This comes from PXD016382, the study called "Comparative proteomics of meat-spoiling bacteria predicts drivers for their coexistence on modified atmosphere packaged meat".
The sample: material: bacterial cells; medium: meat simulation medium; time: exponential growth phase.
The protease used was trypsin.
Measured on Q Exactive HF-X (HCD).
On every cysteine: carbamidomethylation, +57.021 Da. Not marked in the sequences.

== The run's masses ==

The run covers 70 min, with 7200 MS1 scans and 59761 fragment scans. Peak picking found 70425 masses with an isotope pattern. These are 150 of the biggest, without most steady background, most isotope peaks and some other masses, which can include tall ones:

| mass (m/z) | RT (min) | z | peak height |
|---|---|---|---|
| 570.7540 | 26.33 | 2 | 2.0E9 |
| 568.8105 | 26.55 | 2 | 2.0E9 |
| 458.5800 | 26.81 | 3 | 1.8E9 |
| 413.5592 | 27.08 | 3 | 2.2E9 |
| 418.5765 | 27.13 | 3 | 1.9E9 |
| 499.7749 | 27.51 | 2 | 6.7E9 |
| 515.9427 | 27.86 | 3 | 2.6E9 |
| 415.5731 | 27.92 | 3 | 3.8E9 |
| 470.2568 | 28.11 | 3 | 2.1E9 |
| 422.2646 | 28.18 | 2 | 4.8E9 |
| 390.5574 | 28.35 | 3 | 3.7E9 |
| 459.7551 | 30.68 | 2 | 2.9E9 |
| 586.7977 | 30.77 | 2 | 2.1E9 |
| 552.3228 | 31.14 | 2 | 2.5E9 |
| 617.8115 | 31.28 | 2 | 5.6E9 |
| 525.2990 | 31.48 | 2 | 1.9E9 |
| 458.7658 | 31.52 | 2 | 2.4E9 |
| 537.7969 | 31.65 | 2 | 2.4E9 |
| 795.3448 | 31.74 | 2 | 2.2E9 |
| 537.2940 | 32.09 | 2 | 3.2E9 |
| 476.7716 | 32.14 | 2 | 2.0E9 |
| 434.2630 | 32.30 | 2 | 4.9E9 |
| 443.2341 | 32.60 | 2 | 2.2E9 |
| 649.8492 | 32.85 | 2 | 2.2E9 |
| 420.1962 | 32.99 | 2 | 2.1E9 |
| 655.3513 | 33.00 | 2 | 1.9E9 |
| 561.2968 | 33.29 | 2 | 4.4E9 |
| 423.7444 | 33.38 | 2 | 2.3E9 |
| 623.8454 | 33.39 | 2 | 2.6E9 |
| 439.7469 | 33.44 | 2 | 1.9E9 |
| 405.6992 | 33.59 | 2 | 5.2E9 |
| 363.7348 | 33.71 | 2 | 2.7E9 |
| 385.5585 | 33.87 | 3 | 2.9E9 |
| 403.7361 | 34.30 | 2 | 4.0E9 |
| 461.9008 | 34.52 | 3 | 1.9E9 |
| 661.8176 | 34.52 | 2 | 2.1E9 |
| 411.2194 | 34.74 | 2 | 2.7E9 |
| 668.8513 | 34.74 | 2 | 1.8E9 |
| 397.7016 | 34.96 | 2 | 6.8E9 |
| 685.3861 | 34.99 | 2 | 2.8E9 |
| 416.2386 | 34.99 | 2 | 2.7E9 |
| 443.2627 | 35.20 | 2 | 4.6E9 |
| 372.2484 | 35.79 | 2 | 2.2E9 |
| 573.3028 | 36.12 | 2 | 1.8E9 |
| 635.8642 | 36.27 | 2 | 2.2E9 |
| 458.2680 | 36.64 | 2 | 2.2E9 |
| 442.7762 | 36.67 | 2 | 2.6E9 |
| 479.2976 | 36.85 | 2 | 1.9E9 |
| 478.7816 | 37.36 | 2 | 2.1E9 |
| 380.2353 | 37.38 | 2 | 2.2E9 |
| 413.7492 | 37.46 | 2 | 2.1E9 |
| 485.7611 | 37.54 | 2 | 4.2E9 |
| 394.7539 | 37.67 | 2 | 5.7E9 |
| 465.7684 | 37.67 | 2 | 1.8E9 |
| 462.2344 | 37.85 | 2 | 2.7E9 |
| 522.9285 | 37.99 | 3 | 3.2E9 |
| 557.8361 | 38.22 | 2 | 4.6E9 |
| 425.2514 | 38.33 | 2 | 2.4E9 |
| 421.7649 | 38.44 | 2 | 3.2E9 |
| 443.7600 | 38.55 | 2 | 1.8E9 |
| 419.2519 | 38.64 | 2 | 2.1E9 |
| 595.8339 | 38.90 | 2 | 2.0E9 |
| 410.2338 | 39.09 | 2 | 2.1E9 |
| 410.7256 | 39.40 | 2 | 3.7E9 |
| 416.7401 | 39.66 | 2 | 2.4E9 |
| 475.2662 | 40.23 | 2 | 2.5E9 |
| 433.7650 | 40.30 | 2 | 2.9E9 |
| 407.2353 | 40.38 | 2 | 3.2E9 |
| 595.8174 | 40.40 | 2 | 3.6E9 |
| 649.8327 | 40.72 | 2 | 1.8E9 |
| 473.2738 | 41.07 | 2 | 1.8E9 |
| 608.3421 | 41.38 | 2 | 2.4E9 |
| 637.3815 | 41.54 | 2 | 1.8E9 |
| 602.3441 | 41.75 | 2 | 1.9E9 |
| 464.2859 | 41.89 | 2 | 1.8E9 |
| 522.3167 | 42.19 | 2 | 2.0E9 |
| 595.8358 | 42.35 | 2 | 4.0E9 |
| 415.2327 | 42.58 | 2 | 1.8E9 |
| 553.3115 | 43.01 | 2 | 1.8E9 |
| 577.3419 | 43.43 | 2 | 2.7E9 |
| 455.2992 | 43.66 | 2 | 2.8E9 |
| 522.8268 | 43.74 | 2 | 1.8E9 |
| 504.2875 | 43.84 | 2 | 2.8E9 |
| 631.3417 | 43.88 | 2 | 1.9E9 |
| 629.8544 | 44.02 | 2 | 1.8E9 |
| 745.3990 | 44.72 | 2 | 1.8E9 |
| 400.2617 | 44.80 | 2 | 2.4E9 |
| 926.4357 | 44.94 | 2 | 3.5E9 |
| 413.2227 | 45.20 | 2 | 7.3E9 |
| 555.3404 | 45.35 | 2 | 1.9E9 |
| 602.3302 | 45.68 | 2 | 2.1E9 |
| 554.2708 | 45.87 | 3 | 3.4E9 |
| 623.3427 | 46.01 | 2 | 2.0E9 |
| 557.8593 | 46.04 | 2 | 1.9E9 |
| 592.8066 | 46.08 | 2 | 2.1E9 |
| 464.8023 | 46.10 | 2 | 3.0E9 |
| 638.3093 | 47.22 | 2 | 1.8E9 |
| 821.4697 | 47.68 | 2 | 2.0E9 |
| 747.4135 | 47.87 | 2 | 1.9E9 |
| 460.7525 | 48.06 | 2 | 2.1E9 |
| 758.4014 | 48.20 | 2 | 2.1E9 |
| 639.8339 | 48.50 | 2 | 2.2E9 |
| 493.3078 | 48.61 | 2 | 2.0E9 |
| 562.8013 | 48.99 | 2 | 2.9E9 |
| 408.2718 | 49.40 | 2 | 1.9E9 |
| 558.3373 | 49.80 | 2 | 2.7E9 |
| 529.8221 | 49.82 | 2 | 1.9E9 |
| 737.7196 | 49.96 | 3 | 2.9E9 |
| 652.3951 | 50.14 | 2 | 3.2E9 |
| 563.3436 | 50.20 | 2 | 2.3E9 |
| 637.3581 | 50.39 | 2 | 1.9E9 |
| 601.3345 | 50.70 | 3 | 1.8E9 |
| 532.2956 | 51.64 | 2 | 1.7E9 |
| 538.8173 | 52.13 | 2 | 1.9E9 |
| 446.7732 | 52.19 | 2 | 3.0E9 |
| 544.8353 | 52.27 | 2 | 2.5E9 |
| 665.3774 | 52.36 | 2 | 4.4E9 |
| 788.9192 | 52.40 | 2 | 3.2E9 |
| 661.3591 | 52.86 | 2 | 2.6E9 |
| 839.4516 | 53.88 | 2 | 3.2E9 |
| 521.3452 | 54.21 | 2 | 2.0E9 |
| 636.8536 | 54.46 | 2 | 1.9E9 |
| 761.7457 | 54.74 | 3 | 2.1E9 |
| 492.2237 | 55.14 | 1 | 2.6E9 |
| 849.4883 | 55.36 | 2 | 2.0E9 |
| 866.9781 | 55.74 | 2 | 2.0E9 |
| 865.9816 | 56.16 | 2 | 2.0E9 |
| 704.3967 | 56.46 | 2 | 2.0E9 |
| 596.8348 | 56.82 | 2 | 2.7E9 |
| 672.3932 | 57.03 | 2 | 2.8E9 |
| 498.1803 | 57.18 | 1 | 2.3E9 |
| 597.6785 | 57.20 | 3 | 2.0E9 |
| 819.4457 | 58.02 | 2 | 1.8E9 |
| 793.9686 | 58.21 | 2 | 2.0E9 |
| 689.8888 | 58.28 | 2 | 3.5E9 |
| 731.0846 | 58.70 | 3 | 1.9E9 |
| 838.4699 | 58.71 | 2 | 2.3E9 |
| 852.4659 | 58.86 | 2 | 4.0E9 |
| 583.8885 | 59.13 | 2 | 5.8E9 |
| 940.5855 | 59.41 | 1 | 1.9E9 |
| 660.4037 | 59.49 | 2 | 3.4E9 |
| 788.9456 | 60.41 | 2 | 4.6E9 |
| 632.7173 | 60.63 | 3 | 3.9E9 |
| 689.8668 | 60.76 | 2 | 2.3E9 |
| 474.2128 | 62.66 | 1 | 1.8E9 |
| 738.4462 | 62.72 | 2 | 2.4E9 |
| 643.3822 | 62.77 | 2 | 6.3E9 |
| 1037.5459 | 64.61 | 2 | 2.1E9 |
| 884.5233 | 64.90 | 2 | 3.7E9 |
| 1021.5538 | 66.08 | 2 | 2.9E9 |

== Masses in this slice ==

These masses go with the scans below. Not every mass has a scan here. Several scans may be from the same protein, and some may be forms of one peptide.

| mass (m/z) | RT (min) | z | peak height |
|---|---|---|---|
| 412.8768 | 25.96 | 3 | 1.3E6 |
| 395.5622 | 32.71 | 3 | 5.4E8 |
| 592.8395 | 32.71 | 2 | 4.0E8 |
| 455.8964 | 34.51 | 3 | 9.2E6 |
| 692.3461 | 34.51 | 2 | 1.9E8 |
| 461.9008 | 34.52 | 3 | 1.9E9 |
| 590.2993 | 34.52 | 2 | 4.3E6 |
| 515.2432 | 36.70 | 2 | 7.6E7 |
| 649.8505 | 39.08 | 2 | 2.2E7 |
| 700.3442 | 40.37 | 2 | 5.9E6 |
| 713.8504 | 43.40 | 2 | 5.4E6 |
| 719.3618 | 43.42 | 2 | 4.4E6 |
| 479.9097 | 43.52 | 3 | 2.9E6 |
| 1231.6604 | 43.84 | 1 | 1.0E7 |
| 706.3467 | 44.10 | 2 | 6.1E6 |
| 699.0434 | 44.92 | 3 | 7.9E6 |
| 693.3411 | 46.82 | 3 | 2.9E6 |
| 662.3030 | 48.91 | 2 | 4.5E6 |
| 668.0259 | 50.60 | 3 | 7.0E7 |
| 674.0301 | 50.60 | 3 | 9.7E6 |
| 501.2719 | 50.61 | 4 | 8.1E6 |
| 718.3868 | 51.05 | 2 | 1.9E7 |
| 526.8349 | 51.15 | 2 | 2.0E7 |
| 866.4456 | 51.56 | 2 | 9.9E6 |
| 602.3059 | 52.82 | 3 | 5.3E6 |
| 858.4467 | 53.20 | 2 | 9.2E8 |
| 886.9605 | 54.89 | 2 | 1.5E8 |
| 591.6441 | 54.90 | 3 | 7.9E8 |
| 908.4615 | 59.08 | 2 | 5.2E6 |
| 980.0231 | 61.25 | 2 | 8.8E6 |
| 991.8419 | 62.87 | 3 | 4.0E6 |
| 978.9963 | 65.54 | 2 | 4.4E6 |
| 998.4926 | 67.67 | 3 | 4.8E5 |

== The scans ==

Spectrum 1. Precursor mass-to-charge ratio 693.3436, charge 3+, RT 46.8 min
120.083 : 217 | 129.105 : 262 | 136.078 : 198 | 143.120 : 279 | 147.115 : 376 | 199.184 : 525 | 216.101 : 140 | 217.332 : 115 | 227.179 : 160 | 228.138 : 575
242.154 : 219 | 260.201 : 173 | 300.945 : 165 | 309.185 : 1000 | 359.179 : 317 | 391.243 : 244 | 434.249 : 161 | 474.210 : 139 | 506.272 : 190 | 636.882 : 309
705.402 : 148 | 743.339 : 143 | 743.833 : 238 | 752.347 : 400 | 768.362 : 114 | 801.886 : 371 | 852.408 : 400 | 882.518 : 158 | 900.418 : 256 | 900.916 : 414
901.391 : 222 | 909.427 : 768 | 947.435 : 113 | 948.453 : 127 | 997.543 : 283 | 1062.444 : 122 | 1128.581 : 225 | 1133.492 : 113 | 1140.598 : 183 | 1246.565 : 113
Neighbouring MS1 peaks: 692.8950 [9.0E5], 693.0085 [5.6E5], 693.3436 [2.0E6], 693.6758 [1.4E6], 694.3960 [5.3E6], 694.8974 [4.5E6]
Peptide: not identified

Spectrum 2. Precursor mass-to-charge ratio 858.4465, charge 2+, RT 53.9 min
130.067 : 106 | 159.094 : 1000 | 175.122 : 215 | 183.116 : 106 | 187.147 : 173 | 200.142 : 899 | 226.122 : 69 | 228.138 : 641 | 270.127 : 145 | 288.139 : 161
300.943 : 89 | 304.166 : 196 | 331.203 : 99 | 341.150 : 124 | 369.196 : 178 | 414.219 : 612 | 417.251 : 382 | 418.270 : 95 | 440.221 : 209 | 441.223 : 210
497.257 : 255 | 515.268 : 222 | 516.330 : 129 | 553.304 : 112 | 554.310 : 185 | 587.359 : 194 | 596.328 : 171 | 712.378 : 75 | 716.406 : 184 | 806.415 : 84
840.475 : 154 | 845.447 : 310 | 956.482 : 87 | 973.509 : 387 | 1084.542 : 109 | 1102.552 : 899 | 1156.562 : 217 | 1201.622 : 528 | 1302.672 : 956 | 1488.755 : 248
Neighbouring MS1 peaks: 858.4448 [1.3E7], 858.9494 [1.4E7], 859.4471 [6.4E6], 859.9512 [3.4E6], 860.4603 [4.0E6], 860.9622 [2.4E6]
Peptide: NLWTVEQEEAVIER [99%]
Assignments:
  159.09 imm W
  1302.67 y11
  200.14 a2
  1102.55 y9
  228.14 b2
  414.22 b3
  1201.62 y10
  973.51 y8
  417.25 y3
  845.45 y7
  497.26 b4-H2O
  1488.76 y12
  515.27 b4
  175.12 y1
  304.17 y2
  587.36 y5
  716.41 y6
  596.33 b5-H2O
  288.14 internal-WT
  270.13 internal-WT-H2O
  1084.54 y9-H2O
  956.48 y8-NH3

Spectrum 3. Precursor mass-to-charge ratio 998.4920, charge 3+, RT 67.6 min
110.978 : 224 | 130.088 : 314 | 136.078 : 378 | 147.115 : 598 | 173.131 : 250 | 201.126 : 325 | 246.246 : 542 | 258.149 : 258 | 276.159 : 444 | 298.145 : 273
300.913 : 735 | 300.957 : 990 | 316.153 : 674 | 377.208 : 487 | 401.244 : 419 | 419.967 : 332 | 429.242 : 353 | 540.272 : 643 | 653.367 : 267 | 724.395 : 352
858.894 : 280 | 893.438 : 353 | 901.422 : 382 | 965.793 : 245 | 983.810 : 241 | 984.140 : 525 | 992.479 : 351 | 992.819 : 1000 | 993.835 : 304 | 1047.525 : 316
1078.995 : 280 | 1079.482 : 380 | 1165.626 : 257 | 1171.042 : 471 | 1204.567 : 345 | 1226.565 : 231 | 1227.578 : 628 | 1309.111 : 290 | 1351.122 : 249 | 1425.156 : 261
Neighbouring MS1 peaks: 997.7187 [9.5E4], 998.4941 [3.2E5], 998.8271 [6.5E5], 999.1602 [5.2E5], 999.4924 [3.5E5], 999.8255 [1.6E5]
Peptide: VTDLLNNMFETPTSNIAEQIAIYTEK, carrying a calcium ion in place of two protons (+37.947 Da) at an undetermined site [40%]
Assignments:
  992.82 precursor-NH3^3
  316.15 b3
  540.27 y4
  147.12 y1
  377.21 y3
  276.16 y2
  401.24 a4
  136.08 imm Y
  893.44 y23^3
  429.24 b4
  724.40 y6
  992.48 precursor-H2O^3
  201.13 b2
  130.09 y1-NH3
  298.15 b3-H2O
  653.37 y5
  258.15 y2-H2O
  1165.63 y10
  173.13 a2
  1226.57 y21^2

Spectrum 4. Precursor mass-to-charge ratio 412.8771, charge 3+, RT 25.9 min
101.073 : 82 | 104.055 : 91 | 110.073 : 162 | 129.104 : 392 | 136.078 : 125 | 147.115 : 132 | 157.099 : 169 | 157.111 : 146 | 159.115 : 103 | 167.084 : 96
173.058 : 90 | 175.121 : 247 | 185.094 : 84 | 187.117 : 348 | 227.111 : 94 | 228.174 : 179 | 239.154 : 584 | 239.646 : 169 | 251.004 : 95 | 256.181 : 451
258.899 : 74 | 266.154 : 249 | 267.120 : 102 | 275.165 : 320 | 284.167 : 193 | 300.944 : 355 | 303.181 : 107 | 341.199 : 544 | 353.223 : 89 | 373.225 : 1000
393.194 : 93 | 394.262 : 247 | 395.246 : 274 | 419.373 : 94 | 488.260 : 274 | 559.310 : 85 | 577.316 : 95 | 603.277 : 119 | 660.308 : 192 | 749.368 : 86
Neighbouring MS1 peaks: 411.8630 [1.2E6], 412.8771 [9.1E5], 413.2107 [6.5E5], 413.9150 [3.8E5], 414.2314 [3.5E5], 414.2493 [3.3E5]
Peptide: GPHTLAGDDPTR [99%]
Assignments:
  373.23 y3
  187.12 y3^2
  175.12 y1
  660.31 y6
  110.07 imm H
  157.11 y1-H2O
  603.28 y5
  577.32 b6
  393.19 b4
  749.37 b8
  559.31 b6-H2O

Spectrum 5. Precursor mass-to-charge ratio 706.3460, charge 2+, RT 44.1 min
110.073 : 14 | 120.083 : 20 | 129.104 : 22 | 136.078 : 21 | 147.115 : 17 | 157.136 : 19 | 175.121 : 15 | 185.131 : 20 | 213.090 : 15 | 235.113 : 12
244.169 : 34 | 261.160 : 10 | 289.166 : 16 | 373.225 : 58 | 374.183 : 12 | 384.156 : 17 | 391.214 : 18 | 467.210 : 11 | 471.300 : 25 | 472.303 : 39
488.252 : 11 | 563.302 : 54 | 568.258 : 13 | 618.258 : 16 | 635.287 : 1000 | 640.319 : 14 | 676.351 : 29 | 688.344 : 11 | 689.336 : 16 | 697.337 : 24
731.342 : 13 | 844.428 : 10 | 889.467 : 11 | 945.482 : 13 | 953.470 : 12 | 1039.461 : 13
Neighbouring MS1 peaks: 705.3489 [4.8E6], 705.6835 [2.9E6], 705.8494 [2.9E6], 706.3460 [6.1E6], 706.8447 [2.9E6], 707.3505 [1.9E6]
Peptide: (fo)-FGPHTLAGDDPTR [35%]
Assignments:
  373.23 y3
  697.34 precursor-H2O^2
  120.08 imm F
  175.12 y1
  110.07 imm H
  945.48 y9
  568.26 b5
  731.34 y7
  1039.46 b10
  467.21 b4
  488.25 y4
  844.43 y8

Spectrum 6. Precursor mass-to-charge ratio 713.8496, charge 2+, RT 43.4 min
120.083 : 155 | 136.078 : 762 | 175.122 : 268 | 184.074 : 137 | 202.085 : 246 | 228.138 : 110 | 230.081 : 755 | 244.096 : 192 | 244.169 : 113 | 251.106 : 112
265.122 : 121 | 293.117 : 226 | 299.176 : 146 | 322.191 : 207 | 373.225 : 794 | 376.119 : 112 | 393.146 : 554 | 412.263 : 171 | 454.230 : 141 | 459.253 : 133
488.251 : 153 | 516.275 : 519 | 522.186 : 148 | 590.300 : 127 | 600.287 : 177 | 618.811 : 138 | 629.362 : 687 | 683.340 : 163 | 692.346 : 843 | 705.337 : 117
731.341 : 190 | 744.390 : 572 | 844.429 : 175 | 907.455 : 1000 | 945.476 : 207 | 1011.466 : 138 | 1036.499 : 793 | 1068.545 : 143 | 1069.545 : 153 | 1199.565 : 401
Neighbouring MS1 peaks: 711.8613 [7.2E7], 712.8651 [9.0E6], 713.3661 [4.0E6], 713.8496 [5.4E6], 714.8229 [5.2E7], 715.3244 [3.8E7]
Peptide: (carb)-FGPHTLAGDDPTR [80%]
Assignments:
  373.23 y3
  175.12 y1
  945.48 y9
  731.34 y7
  844.43 y8
  120.08 imm F
  488.25 y4
  618.81 y12^2
  590.30 y11^2
  705.34 precursor-NH3^2

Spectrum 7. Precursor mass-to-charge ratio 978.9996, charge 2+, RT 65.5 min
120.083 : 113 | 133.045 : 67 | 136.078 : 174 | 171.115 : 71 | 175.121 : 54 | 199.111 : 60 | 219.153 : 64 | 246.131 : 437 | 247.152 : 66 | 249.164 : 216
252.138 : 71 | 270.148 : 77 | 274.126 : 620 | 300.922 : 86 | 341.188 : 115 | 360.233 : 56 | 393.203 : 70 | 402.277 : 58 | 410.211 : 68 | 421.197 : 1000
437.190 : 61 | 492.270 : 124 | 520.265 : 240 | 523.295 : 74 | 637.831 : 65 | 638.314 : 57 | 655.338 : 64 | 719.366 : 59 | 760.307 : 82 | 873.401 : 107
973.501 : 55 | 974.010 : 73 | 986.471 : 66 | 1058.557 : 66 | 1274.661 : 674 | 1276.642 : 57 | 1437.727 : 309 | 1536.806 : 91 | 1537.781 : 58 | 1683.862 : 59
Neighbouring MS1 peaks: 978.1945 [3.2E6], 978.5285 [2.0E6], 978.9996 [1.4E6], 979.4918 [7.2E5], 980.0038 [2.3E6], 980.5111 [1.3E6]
Peptide: CLFVYPMSEWEILAAK [90%]
Assignments:
  421.20 b3
  1274.66 y11
  274.13 b2
  246.13 a2
  1437.73 y12
  520.27 b4
  136.08 imm Y
  492.27 a4
  120.08 imm F
  1536.81 y13
  760.31 internal-PMSEWE
  523.30 internal-LFVY
  393.20 a3
  410.21 internal-FVY
  133.05 a1
  637.83 y11^2
  719.37 y12^2
  1683.86 y14
  402.28 y4
  360.23 internal-LFV

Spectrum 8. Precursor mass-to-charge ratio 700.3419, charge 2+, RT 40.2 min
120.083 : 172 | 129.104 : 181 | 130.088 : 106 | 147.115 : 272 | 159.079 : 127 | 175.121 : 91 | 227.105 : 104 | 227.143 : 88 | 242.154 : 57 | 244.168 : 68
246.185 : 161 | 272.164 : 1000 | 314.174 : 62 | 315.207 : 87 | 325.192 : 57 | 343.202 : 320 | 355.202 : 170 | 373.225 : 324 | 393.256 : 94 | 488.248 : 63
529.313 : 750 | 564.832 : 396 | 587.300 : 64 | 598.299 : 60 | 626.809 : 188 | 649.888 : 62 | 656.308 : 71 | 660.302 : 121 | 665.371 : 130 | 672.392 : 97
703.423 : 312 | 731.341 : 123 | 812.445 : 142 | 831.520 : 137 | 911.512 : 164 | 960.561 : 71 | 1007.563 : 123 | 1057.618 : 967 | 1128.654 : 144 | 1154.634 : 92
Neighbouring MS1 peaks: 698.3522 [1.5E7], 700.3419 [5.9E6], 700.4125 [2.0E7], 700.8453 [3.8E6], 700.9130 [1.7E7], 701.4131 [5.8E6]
Against scan 4, this peptide measures about 163.06 Da heavier. The peaks in common include that scan's y1, y3 and y6.
Peptide: FGPH(ox)TLAGDDPTR [60%]; FGP(ox)HTLAGDDPTR [15%]
Too few site-determining ions to place the modification firmly.
Assignments (best match):
  373.23 y3
  626.81 y12^2
  120.08 imm F
  731.34 y7
  660.30 y6
  175.12 y1
  488.25 y4
  598.30 y11^2

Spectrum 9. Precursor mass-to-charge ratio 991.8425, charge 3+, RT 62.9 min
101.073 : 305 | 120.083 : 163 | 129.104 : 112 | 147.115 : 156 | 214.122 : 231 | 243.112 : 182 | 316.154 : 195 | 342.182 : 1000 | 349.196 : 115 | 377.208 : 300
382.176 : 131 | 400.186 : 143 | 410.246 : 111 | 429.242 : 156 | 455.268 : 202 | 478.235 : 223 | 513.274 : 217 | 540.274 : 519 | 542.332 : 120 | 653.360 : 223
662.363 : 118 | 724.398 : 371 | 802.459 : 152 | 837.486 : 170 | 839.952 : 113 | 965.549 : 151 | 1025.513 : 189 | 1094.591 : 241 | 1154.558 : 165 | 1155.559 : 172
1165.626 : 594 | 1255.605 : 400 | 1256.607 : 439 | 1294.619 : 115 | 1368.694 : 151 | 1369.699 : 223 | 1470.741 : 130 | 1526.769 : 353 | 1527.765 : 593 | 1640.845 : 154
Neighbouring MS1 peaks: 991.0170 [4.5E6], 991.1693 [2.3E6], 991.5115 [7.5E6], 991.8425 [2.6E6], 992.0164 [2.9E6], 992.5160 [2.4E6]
Peptide: VTDLLNNM(ox)FETPTSNIAEQIAIYTEK as its M+2 isotope [80%]; VTDLLNNM(ox)FETPTSN(deam)IAEQIAIYTEK as its M+1 isotope [10%]
Either deamidation, or the instrument picked a heavier isotope.
Assignments (best match):
  342.18 internal-LNN
  1165.63 y10
  540.27 y4
  724.40 y6
  101.07 imm Q
  377.21 y3
  1094.59 y9
  653.36 y5
  513.27 internal-PTSNI
  455.27 internal-LLNN
  316.15 b3
  837.49 y7
  120.08 imm F
  429.24 b4
  147.12 y1
  965.55 y8
  400.19 internal-PTSN
  542.33 b5
  1294.62 b11
  129.10 y1-H2O

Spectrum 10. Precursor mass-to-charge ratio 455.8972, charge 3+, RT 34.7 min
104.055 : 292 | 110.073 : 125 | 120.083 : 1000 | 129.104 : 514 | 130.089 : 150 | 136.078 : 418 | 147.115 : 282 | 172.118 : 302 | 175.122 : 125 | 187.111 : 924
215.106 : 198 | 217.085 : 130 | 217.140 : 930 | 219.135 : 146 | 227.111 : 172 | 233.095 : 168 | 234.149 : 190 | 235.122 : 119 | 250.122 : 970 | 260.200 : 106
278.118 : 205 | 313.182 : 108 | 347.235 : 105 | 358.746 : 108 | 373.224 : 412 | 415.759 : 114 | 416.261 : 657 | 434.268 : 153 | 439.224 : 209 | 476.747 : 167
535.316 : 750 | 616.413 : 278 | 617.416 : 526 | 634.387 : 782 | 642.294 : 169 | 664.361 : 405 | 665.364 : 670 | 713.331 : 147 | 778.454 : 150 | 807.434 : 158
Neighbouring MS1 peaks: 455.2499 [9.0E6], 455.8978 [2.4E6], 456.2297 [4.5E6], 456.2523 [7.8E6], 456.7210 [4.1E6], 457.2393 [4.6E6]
Peptide: FGPHTLAGD(-h2o)DPTR [20%]; FGPHTLAGDD(-h2o)PTR [20%]
Too few site-determining ions to place the modification firmly.
Assignments (best match):
  120.08 imm F
  373.22 y3
  642.29 y6
  713.33 y7
  175.12 y1
  110.07 imm H

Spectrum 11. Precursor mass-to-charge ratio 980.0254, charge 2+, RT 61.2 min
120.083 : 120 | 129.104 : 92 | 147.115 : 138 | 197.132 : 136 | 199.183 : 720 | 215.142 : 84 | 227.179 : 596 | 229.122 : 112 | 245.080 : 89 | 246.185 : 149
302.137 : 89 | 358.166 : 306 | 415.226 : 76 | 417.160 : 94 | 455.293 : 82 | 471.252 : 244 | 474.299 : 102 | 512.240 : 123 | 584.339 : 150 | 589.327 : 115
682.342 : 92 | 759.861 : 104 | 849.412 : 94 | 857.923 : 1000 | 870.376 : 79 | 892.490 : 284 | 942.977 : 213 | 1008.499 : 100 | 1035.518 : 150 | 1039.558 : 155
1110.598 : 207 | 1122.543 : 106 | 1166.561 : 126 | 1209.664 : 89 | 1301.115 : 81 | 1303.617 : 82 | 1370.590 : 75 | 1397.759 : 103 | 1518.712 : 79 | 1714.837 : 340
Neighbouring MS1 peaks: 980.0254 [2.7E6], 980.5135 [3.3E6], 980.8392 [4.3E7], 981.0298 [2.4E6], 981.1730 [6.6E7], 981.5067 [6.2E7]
Peptide: ITEAFSTVAFPLGIYSDK [99%]
Assignments:
  892.49 y8
  1110.60 y10
  1039.56 y9
  147.12 y1
  197.13 b2-H2O
  512.24 y4
  120.08 imm F
  1397.76 y13
  129.10 y1-H2O
  682.34 y6
  1209.66 y11
  302.14 internal-TEA
  215.14 b2
  415.23 b4
Likely also present: LIIDELNNMGIPVTNHMSMLDDEVVK, charge 3, m/z 980.84; its peaks: b2 227.18, y2 246.19, b4 455.29, y4 474.30, b5 584.34, y5 589.33, y9 1035.52, y10 1166.56, y11 1303.62, y13 1518.71, y15 1714.84

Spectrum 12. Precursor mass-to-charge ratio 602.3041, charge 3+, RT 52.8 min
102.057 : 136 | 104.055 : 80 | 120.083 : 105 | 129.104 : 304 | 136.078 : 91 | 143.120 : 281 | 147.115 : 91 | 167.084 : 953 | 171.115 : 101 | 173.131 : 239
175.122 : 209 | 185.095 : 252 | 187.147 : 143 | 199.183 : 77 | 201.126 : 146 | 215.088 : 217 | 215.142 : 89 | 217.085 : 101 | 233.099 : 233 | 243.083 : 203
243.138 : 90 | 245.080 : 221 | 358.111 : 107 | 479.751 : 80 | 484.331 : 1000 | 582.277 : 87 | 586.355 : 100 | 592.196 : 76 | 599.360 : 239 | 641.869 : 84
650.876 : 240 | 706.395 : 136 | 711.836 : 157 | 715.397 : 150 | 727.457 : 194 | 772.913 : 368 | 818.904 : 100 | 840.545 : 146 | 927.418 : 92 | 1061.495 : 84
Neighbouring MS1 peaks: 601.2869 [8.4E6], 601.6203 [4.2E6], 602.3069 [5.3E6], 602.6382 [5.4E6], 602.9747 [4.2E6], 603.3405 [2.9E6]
Peptide: EMDEEW(diox)LLKDPIVR [90%]
Assignments:
  484.33 y4
  772.91 y12^2
  650.88 y10^2
  599.36 y5
  233.10 a2
  245.08 internal-DE
  175.12 y1
  243.08 b2-H2O
  727.46 y6
  715.40 y11^2
  840.55 y7
  102.06 a1
  706.40 y11-H2O^2
  358.11 b3-H2O
  217.09 internal-DE-CO
  586.36 y9^2
  641.87 y10-H2O^2
  104.06 imm M
  592.20 internal-DEEW(diox)

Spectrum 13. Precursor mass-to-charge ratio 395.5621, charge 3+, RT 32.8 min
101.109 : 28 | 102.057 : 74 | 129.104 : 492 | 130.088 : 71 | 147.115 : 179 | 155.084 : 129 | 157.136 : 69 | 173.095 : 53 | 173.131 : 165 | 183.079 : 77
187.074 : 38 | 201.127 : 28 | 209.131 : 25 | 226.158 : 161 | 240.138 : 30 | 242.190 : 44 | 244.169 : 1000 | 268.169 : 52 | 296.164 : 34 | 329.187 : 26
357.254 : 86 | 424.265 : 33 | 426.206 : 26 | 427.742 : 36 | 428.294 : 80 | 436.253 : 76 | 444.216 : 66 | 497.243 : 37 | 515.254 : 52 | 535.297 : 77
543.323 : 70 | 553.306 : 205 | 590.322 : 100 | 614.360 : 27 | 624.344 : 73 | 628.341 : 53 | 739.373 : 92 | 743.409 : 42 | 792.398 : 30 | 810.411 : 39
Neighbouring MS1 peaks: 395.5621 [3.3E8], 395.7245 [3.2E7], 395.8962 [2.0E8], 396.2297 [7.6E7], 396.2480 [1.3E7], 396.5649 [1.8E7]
Peptide: EAIKEADAIPK [99%]
Assignments:
  244.17 y2
  129.10 y1-H2O
  553.31 b5-H2O
  147.12 y1
  226.16 y2-H2O
  739.37 b7-H2O
  357.25 y3
  428.29 y4
  183.08 b2-H2O
  436.25 y8^2
  102.06 a1
  624.34 b6-H2O
  130.09 y1-NH3
  543.32 y5
  444.22 internal-KEAD
  173.10 a2
  242.19 internal-IK
  743.41 y7
  810.41 b8-H2O
  187.07 internal-AD
  427.74 y8-NH3^2
  296.16 b3-H2O
  424.27 b4-H2O
  101.11 imm K
  614.36 y6
  329.19 internal-KEA

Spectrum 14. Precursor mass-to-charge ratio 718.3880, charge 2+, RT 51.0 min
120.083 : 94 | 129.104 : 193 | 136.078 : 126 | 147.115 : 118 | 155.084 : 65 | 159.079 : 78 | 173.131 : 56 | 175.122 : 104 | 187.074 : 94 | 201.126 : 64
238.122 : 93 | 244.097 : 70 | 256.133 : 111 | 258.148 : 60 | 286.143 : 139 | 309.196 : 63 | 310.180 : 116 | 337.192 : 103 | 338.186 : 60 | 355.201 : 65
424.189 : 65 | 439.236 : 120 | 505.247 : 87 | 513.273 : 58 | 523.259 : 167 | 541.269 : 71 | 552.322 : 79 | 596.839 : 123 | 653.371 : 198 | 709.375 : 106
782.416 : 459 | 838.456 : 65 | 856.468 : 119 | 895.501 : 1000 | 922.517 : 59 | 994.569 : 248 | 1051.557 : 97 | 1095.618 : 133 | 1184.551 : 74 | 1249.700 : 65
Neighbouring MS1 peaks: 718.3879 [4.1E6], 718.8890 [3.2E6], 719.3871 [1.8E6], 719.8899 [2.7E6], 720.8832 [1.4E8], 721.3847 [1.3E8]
Peptide: GEGPTVIETLTYR [99%]
Assignments:
  895.50 y7
  782.42 y6
  994.57 y8
  653.37 y5
  523.26 b6-H2O
  1095.62 y9
  136.08 imm Y
  596.84 y10^2
  439.24 y3
  256.13 internal-GPT
  709.38 precursor-H2O^2
  175.12 y1
  187.07 b2
  238.12 internal-GPT-H2O
  552.32 y4
  159.08 a2
  541.27 b6
  244.10 b3
  155.08 internal-GP
  1249.70 y11
  355.20 internal-GPTV
  424.19 b5-H2O
  201.13 internal-TV
  338.19 y2
  513.27 a6
  173.13 internal-TV-CO

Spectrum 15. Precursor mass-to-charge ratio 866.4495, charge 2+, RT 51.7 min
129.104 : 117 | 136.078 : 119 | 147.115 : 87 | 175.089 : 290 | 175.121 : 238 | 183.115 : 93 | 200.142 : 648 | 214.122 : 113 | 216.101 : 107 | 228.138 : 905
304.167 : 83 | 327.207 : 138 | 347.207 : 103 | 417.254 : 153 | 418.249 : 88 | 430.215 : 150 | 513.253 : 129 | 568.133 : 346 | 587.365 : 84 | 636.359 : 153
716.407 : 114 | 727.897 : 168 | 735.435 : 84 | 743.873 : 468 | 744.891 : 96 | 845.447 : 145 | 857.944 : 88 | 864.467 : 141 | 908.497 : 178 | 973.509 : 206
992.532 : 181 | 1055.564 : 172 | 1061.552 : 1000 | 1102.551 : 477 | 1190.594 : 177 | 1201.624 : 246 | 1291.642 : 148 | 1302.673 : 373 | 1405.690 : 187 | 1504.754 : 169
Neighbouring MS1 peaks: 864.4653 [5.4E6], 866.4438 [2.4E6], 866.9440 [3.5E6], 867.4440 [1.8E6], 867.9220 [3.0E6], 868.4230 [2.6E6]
Compared with scan 2, this peptide measures about 16.01 Da heavier. The peaks in common include scan 2's y3, y5, y6, y7, y8, y9, y10 and y11. Moved by the same mass: that scan's b3 to 430.22, y12 to 1504.75.
Peptide: NLW(ox)TVEQEEAVIER [90%]
Assignments:
  228.14 b2
  200.14 a2
  1102.55 y9
  743.87 y12-H2O^2
  1302.67 y11
  1201.62 y10
  175.12 y1
  973.51 y8
  1504.75 y12
  417.25 y3
  430.22 b3
  845.45 y7
  513.25 b4-H2O
  716.41 y6
  587.37 y5
  304.17 y2

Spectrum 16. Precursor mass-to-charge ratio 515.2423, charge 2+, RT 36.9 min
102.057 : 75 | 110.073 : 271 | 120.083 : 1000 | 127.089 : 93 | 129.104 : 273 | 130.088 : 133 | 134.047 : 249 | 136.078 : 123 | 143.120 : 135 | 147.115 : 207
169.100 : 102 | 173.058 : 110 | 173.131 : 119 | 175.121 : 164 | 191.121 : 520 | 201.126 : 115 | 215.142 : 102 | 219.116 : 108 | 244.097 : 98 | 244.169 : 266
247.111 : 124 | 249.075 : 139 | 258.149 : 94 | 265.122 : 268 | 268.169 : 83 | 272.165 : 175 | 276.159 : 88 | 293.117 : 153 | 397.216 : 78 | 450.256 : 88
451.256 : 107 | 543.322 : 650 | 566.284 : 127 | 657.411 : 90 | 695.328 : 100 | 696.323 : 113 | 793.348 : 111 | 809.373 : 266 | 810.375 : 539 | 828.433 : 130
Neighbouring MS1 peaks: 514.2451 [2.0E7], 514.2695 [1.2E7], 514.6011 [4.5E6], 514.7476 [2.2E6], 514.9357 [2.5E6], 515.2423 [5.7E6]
Peptide: FGPHTLAGDD [25%]
Assignments:
  120.08 imm F
  110.07 imm H
  134.05 y1
  249.08 y2

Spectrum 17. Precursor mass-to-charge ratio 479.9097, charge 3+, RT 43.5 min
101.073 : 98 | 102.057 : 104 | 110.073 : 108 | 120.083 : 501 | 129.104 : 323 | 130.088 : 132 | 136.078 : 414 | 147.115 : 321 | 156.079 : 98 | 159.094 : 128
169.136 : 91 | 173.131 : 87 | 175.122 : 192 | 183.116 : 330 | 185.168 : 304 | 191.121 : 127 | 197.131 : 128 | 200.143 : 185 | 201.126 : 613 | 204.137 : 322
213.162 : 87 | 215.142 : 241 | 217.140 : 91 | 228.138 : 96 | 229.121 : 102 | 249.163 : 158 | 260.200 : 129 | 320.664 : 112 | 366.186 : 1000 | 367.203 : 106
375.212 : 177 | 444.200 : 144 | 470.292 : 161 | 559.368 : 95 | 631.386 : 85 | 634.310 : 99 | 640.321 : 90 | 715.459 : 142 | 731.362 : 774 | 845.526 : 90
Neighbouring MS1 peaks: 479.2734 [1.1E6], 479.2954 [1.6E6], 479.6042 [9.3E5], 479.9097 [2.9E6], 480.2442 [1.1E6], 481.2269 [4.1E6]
Peptide: TKEM(ox)DEEWLLK [90%]
Assignments:
  147.12 y1
  130.09 y1-NH3
  260.20 y2
  159.09 imm W
  559.37 y4

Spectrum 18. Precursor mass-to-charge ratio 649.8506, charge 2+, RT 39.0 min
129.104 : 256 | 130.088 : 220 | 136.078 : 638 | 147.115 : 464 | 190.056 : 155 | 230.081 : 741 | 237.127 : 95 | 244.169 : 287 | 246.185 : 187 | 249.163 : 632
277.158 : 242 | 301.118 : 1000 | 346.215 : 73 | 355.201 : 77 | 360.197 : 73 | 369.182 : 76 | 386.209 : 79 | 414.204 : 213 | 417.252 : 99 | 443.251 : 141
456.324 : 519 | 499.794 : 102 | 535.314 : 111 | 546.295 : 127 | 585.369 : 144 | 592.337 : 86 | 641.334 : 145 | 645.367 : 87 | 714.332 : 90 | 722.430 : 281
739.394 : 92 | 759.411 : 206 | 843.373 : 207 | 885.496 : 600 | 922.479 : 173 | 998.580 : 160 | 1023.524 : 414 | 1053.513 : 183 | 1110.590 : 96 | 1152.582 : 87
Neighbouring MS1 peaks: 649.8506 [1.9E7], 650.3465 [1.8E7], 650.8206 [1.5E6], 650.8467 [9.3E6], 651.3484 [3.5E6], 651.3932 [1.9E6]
Peptide: DNAIYHEPLVK [99%]
Assignments:
  301.12 b3
  230.08 b2
  136.08 imm Y
  885.50 y7
  456.32 y4
  147.12 y1
  722.43 y6
  129.10 y1-H2O
  130.09 y1-NH3
  414.20 b4
  843.37 b7
  246.19 y2
  1053.51 b9
  998.58 y8
  641.33 precursor-NH3^2
  585.37 y5
  443.25 y7^2
  535.31 y9^2
  499.79 y8^2
  714.33 b6
  1152.58 b10
  592.34 y10^2
  386.21 a4
Likely also present: YLTYNVEAAQK, charge 2, m/z 650.34; its peaks: b2 277.16, y3 346.22, y4 417.25, y5 546.30, y6 645.37, y7 759.41, y8 922.48, y9 1023.52

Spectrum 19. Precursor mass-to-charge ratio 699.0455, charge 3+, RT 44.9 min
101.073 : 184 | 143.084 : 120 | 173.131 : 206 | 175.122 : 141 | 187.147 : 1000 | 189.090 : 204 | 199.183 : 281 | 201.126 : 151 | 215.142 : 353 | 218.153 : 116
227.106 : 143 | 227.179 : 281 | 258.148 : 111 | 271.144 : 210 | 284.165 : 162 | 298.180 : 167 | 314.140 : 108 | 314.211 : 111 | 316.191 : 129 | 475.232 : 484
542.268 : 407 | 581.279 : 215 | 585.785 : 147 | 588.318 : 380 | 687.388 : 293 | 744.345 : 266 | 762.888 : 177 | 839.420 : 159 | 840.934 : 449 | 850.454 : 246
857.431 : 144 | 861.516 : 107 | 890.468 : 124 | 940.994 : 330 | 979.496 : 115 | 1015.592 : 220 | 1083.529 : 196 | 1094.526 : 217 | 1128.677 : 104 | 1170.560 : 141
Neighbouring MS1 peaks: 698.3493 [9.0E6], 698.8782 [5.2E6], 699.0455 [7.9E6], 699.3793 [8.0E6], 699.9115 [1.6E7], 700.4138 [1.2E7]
Peptide: TITVGVTGGPHEQIMQEVAK [90%]
Assignments:
  187.15 a2
  840.93 y16^2
  215.14 b2
  940.99 y18^2
  101.07 imm Q
  762.89 y14^2
  298.18 b3-H2O
  201.13 y2-NH3
  316.19 b3
  890.47 y17^2
  218.15 y2
  258.15 internal-TVG
  314.21 internal-ITV

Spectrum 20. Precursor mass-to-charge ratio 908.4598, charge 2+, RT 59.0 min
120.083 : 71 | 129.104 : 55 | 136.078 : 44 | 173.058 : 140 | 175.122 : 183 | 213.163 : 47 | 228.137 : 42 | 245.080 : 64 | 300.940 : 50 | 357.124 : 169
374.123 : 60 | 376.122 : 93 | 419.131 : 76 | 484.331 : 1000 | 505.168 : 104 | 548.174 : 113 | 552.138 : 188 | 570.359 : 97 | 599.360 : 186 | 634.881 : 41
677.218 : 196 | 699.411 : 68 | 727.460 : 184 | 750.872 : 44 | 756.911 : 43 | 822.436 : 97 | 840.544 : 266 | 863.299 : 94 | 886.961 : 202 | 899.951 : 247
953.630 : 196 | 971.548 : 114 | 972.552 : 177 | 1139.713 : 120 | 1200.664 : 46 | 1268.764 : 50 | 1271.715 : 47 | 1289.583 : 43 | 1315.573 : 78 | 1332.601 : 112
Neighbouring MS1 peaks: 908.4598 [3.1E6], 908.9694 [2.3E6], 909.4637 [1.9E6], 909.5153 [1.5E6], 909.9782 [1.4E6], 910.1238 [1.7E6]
Compared with scan 12, this peptide measures about 11.01 Da heavier. Recurring here: scan 12's y1, y4, y5, y6 and y7.
Peptide: (carb)-EMDEEWLLKDPIVR [90%]
Assignments:
  484.33 y4
  840.54 y7
  899.95 precursor-NH3^2
  677.22 b5
  953.63 y8
  599.36 y5
  727.46 y6
  175.12 y1
  173.06 b1
  1139.71 y9
  548.17 b4
  1332.60 b10
  505.17 internal-MDEE
  822.44 y13^2
  570.36 y9^2
  863.30 b6
  376.12 internal-MDE
  1315.57 b10-NH3
  419.13 b3
  245.08 internal-DE
  374.12 internal-DEE
  1268.76 y10
  213.16 internal-IV
  756.91 y12^2
  634.88 y10^2

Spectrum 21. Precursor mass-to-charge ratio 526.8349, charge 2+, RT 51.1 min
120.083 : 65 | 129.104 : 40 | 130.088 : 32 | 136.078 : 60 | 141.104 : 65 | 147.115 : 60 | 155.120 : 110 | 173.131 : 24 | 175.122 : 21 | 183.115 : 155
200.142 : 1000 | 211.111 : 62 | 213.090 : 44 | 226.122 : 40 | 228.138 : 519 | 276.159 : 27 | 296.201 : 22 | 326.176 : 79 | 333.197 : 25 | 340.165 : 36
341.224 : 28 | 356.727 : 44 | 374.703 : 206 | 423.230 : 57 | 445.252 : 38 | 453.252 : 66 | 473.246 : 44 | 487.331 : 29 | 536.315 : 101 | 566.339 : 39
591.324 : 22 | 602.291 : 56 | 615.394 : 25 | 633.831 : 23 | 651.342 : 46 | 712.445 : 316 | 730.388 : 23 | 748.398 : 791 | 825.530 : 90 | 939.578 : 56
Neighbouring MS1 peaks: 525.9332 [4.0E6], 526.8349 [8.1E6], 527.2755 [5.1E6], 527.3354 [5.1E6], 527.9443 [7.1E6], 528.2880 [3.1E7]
Peptide: INLPQNLLK [99%]
Assignments:
  200.14 a2
  228.14 b2
  712.45 y6
  825.53 y7
  453.25 internal-NLPQ
  211.11 b2-NH3
  147.12 y1
  939.58 y8
  356.73 y6^2
  129.10 y1-H2O
  226.12 internal-PQ
  566.34 b5
  340.17 internal-PQN
  130.09 y1-NH3
  487.33 y4
  341.22 b3
  615.39 y5

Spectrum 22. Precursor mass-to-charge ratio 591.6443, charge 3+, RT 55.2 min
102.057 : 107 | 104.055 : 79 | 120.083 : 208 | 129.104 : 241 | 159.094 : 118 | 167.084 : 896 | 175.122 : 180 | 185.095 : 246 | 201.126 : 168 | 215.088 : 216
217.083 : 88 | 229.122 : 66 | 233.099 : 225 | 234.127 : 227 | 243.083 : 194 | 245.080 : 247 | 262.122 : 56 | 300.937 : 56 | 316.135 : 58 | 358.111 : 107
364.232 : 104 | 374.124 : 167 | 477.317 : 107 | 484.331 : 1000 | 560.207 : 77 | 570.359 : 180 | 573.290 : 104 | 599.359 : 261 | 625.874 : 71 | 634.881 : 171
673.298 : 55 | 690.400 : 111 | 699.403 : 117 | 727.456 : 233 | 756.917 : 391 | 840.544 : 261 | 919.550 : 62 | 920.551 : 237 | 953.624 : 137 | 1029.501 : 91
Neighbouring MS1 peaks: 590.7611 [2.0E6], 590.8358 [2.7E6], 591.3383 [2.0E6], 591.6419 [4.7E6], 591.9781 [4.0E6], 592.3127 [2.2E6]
Against scan 12, the neutral mass is about 31.98 Da lighter. Recurring here: that scan's y1, y4, y5, y6 and y7. Moved by the same mass, divided by the ion's charge: that scan's y9^2 to 570.36, y10^2 to 634.88, y11^2 to 699.40, y12^2 to 756.92.
Peptide: EMDEEWLLKDPIVR [99%]
Assignments:
  484.33 y4
  756.92 y12^2
  840.54 y7
  599.36 y5
  245.08 internal-DE
  727.46 y6
  233.10 a2
  243.08 b2-H2O
  570.36 y9^2
  175.12 y1
  634.88 y10^2
  374.12 internal-DEE
  953.62 y8
  159.09 imm W
  699.40 y11^2
  690.40 y11-H2O^2
  477.32 y8^2
  102.06 a1
  358.11 b3-H2O
  364.23 y6^2
  104.06 imm M
  560.21 internal-DEEW
  625.87 y10-H2O^2
  316.14 internal-EW

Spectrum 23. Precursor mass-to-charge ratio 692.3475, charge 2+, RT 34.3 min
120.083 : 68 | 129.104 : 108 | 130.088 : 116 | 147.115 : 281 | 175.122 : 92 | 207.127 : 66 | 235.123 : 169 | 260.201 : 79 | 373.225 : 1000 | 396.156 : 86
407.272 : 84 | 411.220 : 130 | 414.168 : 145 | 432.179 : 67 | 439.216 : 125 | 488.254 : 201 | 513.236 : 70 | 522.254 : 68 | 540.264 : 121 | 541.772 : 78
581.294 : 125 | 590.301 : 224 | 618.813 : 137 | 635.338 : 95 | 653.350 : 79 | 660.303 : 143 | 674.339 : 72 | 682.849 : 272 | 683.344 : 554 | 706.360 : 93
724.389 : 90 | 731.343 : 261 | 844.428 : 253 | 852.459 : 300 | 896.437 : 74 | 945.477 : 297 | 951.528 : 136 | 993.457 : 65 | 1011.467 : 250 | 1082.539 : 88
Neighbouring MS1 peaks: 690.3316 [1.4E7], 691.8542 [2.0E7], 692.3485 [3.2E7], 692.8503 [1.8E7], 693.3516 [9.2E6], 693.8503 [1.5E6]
Relative to scan 4, this peptide measures about 147.07 Da heavier. The peaks in common include that scan's y1, y3 and y6. Moved by the same mass: that scan's b4 to 540.26 (b5 here), b6 to 724.39 (b7 here), b8 to 896.44 (b9 here).
Peptide: FGPHTLAGDDPTR [99%]
Assignments:
  373.23 y3
  683.34 precursor-H2O^2
  945.48 y9
  731.34 y7
  844.43 y8
  1011.47 b10
  590.30 y11^2
  488.25 y4
  235.12 internal-PH
  660.30 y6
  618.81 y12^2
  411.22 a4
  581.29 y11-H2O^2
  439.22 b4
  540.26 b5
  635.34 b6-H2O
  175.12 y1
  724.39 b7
  1082.54 y10
  653.35 b6
  541.77 y10^2
  896.44 b9
  522.25 b5-H2O
  120.08 imm F
  207.13 internal-PH-CO
  993.46 b10-H2O
Likely also present: ESNTVSKDDFIK, charge 2, m/z 691.85; its peaks: y1 147.12, y2 260.20, y3 407.27, b4 432.18, y7 852.46, y8 951.53

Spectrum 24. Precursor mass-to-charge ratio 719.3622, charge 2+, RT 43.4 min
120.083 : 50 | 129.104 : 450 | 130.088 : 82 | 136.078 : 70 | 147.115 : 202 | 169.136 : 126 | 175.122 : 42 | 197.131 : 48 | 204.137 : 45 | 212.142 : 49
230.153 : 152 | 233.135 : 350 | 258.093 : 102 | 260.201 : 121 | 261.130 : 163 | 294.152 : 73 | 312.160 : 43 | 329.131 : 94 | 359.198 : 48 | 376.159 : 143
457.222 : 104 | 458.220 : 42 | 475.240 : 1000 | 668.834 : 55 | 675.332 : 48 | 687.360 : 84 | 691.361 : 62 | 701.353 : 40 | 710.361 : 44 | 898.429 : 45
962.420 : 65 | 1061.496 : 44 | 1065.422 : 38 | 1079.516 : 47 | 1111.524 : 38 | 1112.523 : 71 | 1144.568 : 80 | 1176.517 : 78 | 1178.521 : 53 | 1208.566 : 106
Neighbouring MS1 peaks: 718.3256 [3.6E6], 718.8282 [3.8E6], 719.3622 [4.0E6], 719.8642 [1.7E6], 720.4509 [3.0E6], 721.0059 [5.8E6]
Peptide: TKEM(ox)DEEWLLK [99%]
Assignments:
  129.10 y1-H2O
  147.12 y1
  230.15 b2
  260.20 y2
  1208.57 y9
  687.36 precursor-CH4SO^2
  130.09 y1-NH3
  1144.57 y9-CH4SO
  668.83 y10^2
  1178.52 b9
  212.14 b2-H2O
  359.20 b3
  1079.52 y8
  710.36 precursor-H2O^2

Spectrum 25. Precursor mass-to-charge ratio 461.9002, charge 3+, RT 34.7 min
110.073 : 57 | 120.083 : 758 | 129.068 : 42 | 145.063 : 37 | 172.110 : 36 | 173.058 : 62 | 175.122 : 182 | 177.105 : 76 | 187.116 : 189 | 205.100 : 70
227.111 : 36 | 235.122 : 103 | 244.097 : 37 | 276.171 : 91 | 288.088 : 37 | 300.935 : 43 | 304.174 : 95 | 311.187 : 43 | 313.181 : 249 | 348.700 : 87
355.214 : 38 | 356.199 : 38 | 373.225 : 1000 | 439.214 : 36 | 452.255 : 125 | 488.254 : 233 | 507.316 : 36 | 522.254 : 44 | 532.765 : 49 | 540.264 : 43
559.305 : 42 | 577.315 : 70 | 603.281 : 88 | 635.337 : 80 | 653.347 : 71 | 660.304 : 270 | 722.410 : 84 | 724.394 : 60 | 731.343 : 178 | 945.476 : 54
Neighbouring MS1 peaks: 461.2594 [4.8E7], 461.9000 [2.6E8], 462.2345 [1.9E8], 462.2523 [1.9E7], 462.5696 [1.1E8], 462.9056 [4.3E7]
Same neutral mass as scan 23, at another charge and at about the same time. Shared peaks include scan 23's b6, b7, y1, y3, y4, y6, y7 and y9.
Peptide: FGPHTLAGDDPTR [99%]
Assignments:
  373.23 y3
  120.08 imm F
  660.30 y6
  488.25 y4
  187.12 y3^2
  175.12 y1
  731.34 y7
  235.12 internal-PH
  276.17 y2
  603.28 y5
  635.34 b6-H2O
  177.11 a2
  653.35 b6
  205.10 b2
  577.32 internal-PHTLAG
  173.06 internal-GD
  724.39 b7
  110.07 imm H
  945.48 y9
  532.77 y10-H2O^2
  522.25 b5-H2O
  540.26 b5
  129.07 internal-AG
  355.21 y3-H2O
  356.20 y3-NH3
  244.10 internal-AGD
  145.06 internal-GD-CO
  288.09 internal-GDD
  439.21 b4

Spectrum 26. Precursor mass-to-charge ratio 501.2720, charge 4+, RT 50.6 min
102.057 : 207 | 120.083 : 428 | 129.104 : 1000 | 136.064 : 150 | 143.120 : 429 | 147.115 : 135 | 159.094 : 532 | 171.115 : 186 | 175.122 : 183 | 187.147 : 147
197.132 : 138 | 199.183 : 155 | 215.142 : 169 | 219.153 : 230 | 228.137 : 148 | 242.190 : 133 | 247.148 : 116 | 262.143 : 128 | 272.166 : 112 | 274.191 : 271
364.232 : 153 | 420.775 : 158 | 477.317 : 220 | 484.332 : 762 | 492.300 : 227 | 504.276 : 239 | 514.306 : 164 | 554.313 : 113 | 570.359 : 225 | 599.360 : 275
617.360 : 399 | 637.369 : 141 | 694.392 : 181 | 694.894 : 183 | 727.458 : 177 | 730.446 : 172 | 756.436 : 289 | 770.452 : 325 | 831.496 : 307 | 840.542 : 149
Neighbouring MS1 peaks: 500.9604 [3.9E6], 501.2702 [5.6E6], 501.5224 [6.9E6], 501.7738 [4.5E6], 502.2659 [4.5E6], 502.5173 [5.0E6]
Against scan 22, this peptide measures about 229.15 Da heavier. Shared peaks include that scan's y1, y4, y5, y6, y6^2, y7, y8^2 and y9^2.
Peptide: TKEMDEEWLLKDPIVR [99%]
Assignments:
  484.33 y4
  159.09 imm W
  599.36 y5
  274.19 y2
  570.36 y9^2
  477.32 y8^2
  102.06 imm E
  175.12 y1
  727.46 y6
  420.78 y7^2
  364.23 y6^2
  840.54 y7

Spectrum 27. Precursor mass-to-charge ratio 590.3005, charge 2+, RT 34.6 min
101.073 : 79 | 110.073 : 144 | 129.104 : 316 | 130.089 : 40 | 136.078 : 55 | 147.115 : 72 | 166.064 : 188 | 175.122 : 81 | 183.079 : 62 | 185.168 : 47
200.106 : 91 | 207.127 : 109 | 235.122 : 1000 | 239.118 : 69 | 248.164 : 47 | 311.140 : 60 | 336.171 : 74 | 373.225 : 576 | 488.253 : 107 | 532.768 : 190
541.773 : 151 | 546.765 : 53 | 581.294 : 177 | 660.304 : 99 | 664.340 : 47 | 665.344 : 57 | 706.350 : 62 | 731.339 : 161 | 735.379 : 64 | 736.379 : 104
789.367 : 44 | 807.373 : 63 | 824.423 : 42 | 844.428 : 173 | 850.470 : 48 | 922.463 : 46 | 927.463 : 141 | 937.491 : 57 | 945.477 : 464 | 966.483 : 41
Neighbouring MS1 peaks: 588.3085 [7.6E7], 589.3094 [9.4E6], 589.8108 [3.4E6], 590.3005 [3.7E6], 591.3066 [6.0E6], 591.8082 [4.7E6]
Against scan 4, the neutral mass is about 57.02 Da lighter. Shared peaks include scan 4's y1, y3 and y6. Shifted by that mass: that scan's b4 to 336.17 (b3 here).
Peptide: PHTLAGDDPTR [99%]
Assignments:
  235.12 b2
  373.23 y3
  945.48 y9
  532.77 y10-H2O^2
  581.29 precursor-H2O^2
  844.43 y8
  731.34 y7
  541.77 y10^2
  110.07 imm H
  927.46 y9-H2O
  207.13 a2
  488.25 y4
  660.30 y6
  175.12 y1
  336.17 b3
  239.12 internal-HT
  807.37 b8
  789.37 b8-H2O

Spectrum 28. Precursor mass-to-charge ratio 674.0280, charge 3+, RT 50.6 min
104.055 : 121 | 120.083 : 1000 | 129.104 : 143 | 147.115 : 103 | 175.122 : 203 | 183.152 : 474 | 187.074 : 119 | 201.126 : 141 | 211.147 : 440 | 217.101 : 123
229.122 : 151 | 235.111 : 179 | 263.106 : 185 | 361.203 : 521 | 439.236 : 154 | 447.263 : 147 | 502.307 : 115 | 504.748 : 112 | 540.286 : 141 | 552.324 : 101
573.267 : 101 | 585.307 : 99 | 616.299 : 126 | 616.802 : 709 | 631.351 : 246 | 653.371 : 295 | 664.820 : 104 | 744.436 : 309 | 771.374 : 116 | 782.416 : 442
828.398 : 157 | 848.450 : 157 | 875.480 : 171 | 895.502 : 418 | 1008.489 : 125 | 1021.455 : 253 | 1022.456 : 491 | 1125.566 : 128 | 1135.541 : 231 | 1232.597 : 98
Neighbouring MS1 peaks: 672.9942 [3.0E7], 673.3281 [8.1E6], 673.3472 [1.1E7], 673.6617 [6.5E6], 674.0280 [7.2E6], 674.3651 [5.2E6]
Relative to scan 14, this peptide measures about 584.30 Da heavier. Shared peaks include scan 14's y1, y3, y4, y5, y6 and y7. Shifted by that mass: that scan's b2 to 771.37 (b7 here), b3 to 828.40 (b8 here), b6 to 1125.57 (b11 here).
Peptide: ERAIN(deam)GEGPTVIETLTYR [90%]
Assignments:
  782.42 y6
  895.50 y7
  653.37 y5
  175.12 y1
  828.40 b8
  439.24 y3
  1125.57 b11
  1008.49 b10-H2O
  771.37 b7
  504.75 b10-H2O^2
  552.32 y4
  585.31 b5

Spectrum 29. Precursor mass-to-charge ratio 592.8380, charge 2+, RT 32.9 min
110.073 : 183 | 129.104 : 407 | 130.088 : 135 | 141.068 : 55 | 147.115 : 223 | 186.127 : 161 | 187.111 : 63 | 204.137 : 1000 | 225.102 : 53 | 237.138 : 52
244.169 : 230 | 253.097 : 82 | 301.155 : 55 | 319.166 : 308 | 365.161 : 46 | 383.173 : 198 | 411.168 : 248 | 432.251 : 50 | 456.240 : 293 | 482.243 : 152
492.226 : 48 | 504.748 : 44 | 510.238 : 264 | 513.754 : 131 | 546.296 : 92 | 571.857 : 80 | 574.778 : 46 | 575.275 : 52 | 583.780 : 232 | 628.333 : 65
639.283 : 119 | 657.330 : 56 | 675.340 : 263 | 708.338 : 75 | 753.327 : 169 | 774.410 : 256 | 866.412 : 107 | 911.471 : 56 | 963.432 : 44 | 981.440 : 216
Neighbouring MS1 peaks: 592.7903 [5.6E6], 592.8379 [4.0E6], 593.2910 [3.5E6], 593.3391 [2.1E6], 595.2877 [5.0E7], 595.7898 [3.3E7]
Peptide: EAIKEADAIPK [60%]
Assignments:
  244.17 y2
  147.12 y1
  130.09 y1-NH3

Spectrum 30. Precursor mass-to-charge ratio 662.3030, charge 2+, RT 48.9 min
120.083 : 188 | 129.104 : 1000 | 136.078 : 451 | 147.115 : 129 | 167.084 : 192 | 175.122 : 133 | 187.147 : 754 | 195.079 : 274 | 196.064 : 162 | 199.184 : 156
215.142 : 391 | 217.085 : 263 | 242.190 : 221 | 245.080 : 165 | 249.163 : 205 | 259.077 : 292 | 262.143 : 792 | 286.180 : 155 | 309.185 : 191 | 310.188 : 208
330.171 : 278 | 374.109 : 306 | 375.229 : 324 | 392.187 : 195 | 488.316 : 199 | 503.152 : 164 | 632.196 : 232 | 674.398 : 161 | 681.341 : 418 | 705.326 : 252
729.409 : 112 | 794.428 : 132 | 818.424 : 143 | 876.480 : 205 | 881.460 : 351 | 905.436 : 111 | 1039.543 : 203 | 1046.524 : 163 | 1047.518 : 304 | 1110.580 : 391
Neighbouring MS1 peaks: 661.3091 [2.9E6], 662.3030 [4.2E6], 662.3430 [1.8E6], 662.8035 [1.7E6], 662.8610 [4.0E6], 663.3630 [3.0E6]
Peptide: EM(ox)DEEWLLKD [99%]
Assignments:
  262.14 y2
  375.23 y3
  374.11 b3-H2O
  1047.52 y8
  259.08 b2-H2O
  632.20 b5-H2O
  488.32 y4
  503.15 b4-H2O
  674.40 y5

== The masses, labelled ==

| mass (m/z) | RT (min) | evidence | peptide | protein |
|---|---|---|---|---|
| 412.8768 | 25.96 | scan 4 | GPHTLAGDDPTR | pdhA |
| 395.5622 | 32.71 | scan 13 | EAIKEADAIPK | pdhA |
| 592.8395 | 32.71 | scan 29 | EAIKEADAIPK (uncertain) | pdhA, if the peptide is right |
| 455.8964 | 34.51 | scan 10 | FGPHTLAGD(-h2o)DPTR (only a guess) | pdhA, if the peptide is right |
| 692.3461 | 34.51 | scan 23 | FGPHTLAGDDPTR | pdhA |
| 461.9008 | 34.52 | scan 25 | FGPHTLAGDDPTR | pdhA |
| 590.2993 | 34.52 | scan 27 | PHTLAGDDPTR | pdhA |
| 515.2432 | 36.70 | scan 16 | FGPHTLAGDD (only a guess) | pdhA, if the peptide is right |
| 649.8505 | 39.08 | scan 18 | DNAIYHEPLVK | metQ |
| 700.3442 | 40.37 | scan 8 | FGPH(ox)TLAGDDPTR (uncertain) | pdhA, if the peptide is right |
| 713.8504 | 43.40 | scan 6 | (carb)-FGPHTLAGDDPTR (uncertain) | pdhA, if the peptide is right |
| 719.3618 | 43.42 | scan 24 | TKEM(ox)DEEWLLK | pdhA |
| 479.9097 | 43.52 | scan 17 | TKEM(ox)DEEWLLK | pdhA |
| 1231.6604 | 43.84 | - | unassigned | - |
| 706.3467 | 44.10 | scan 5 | (fo)-FGPHTLAGDDPTR (only a guess) | pdhA, if the peptide is right |
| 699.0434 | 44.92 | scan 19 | TITVGVTGGPHEQIMQEVAK | metQ |
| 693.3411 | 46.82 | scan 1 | unassigned | - |
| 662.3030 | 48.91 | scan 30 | EM(ox)DEEWLLKD | pdhA |
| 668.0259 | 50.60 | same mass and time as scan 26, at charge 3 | TKEMDEEWLLKDPIVR | pdhA |
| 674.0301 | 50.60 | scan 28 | ERAIN(deam)GEGPTVIETLTYR | pdhA |
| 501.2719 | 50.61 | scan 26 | TKEMDEEWLLKDPIVR | pdhA |
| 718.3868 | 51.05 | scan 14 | GEGPTVIETLTYR | pdhA |
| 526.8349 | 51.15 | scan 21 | INLPQNLLK | mraZ |
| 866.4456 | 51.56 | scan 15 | NLW(ox)TVEQEEAVIER | pdhA |
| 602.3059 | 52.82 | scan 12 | EMDEEW(diox)LLKDPIVR | pdhA |
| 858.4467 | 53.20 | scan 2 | NLWTVEQEEAVIER | pdhA |
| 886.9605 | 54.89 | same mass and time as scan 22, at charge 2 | EMDEEWLLKDPIVR | pdhA |
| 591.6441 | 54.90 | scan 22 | EMDEEWLLKDPIVR | pdhA |
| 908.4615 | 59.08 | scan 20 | (carb)-EMDEEWLLKDPIVR | pdhA |
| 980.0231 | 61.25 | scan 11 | ITEAFSTVAFPLGIYSDK | metQ |
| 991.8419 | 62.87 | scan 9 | VTDLLNNM(ox)FETPTSNIAEQIAIYTEK as its M+2 isotope (uncertain) | pdhA |
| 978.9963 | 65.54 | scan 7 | CLFVYPMSEWEILAAK | mraZ |
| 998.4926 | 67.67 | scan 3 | VTDLLNNMFETPTSNIAEQIAIYTEK plus a calcium ion in place of two protons (+37.947 Da), site not determined (only a guess) | pdhA, if the peptide is right |

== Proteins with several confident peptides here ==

- Scans 2, 4, 9, 12, 13, 14, 15, 17, 20, 22, 23, 24, 25, 26, 27, 28 and 30: 12 peptides of Pyruvate dehydrogenase E1 component subunit alpha (pdhA, A0A1D2LH44). These scans cover residues 253-283, 286-301, 310-323, 330-340 and 343-368 of its 371 residues. Scans 3, 5, 6, 8, 10, 16 and 29 may belong here too.
- Scans 7 and 21: 2 peptides of Transcriptional regulator MraZ (mraZ, A0A1D2K4J8). These scans cover residues 39-54 and 87-95 of its 143 residues.
- Scans 11, 18 and 19: 3 peptides of Lipoprotein (metQ, A0A1D2KXD6). These scans cover residues 34-53, 104-121 and 214-224 of its 271 residues.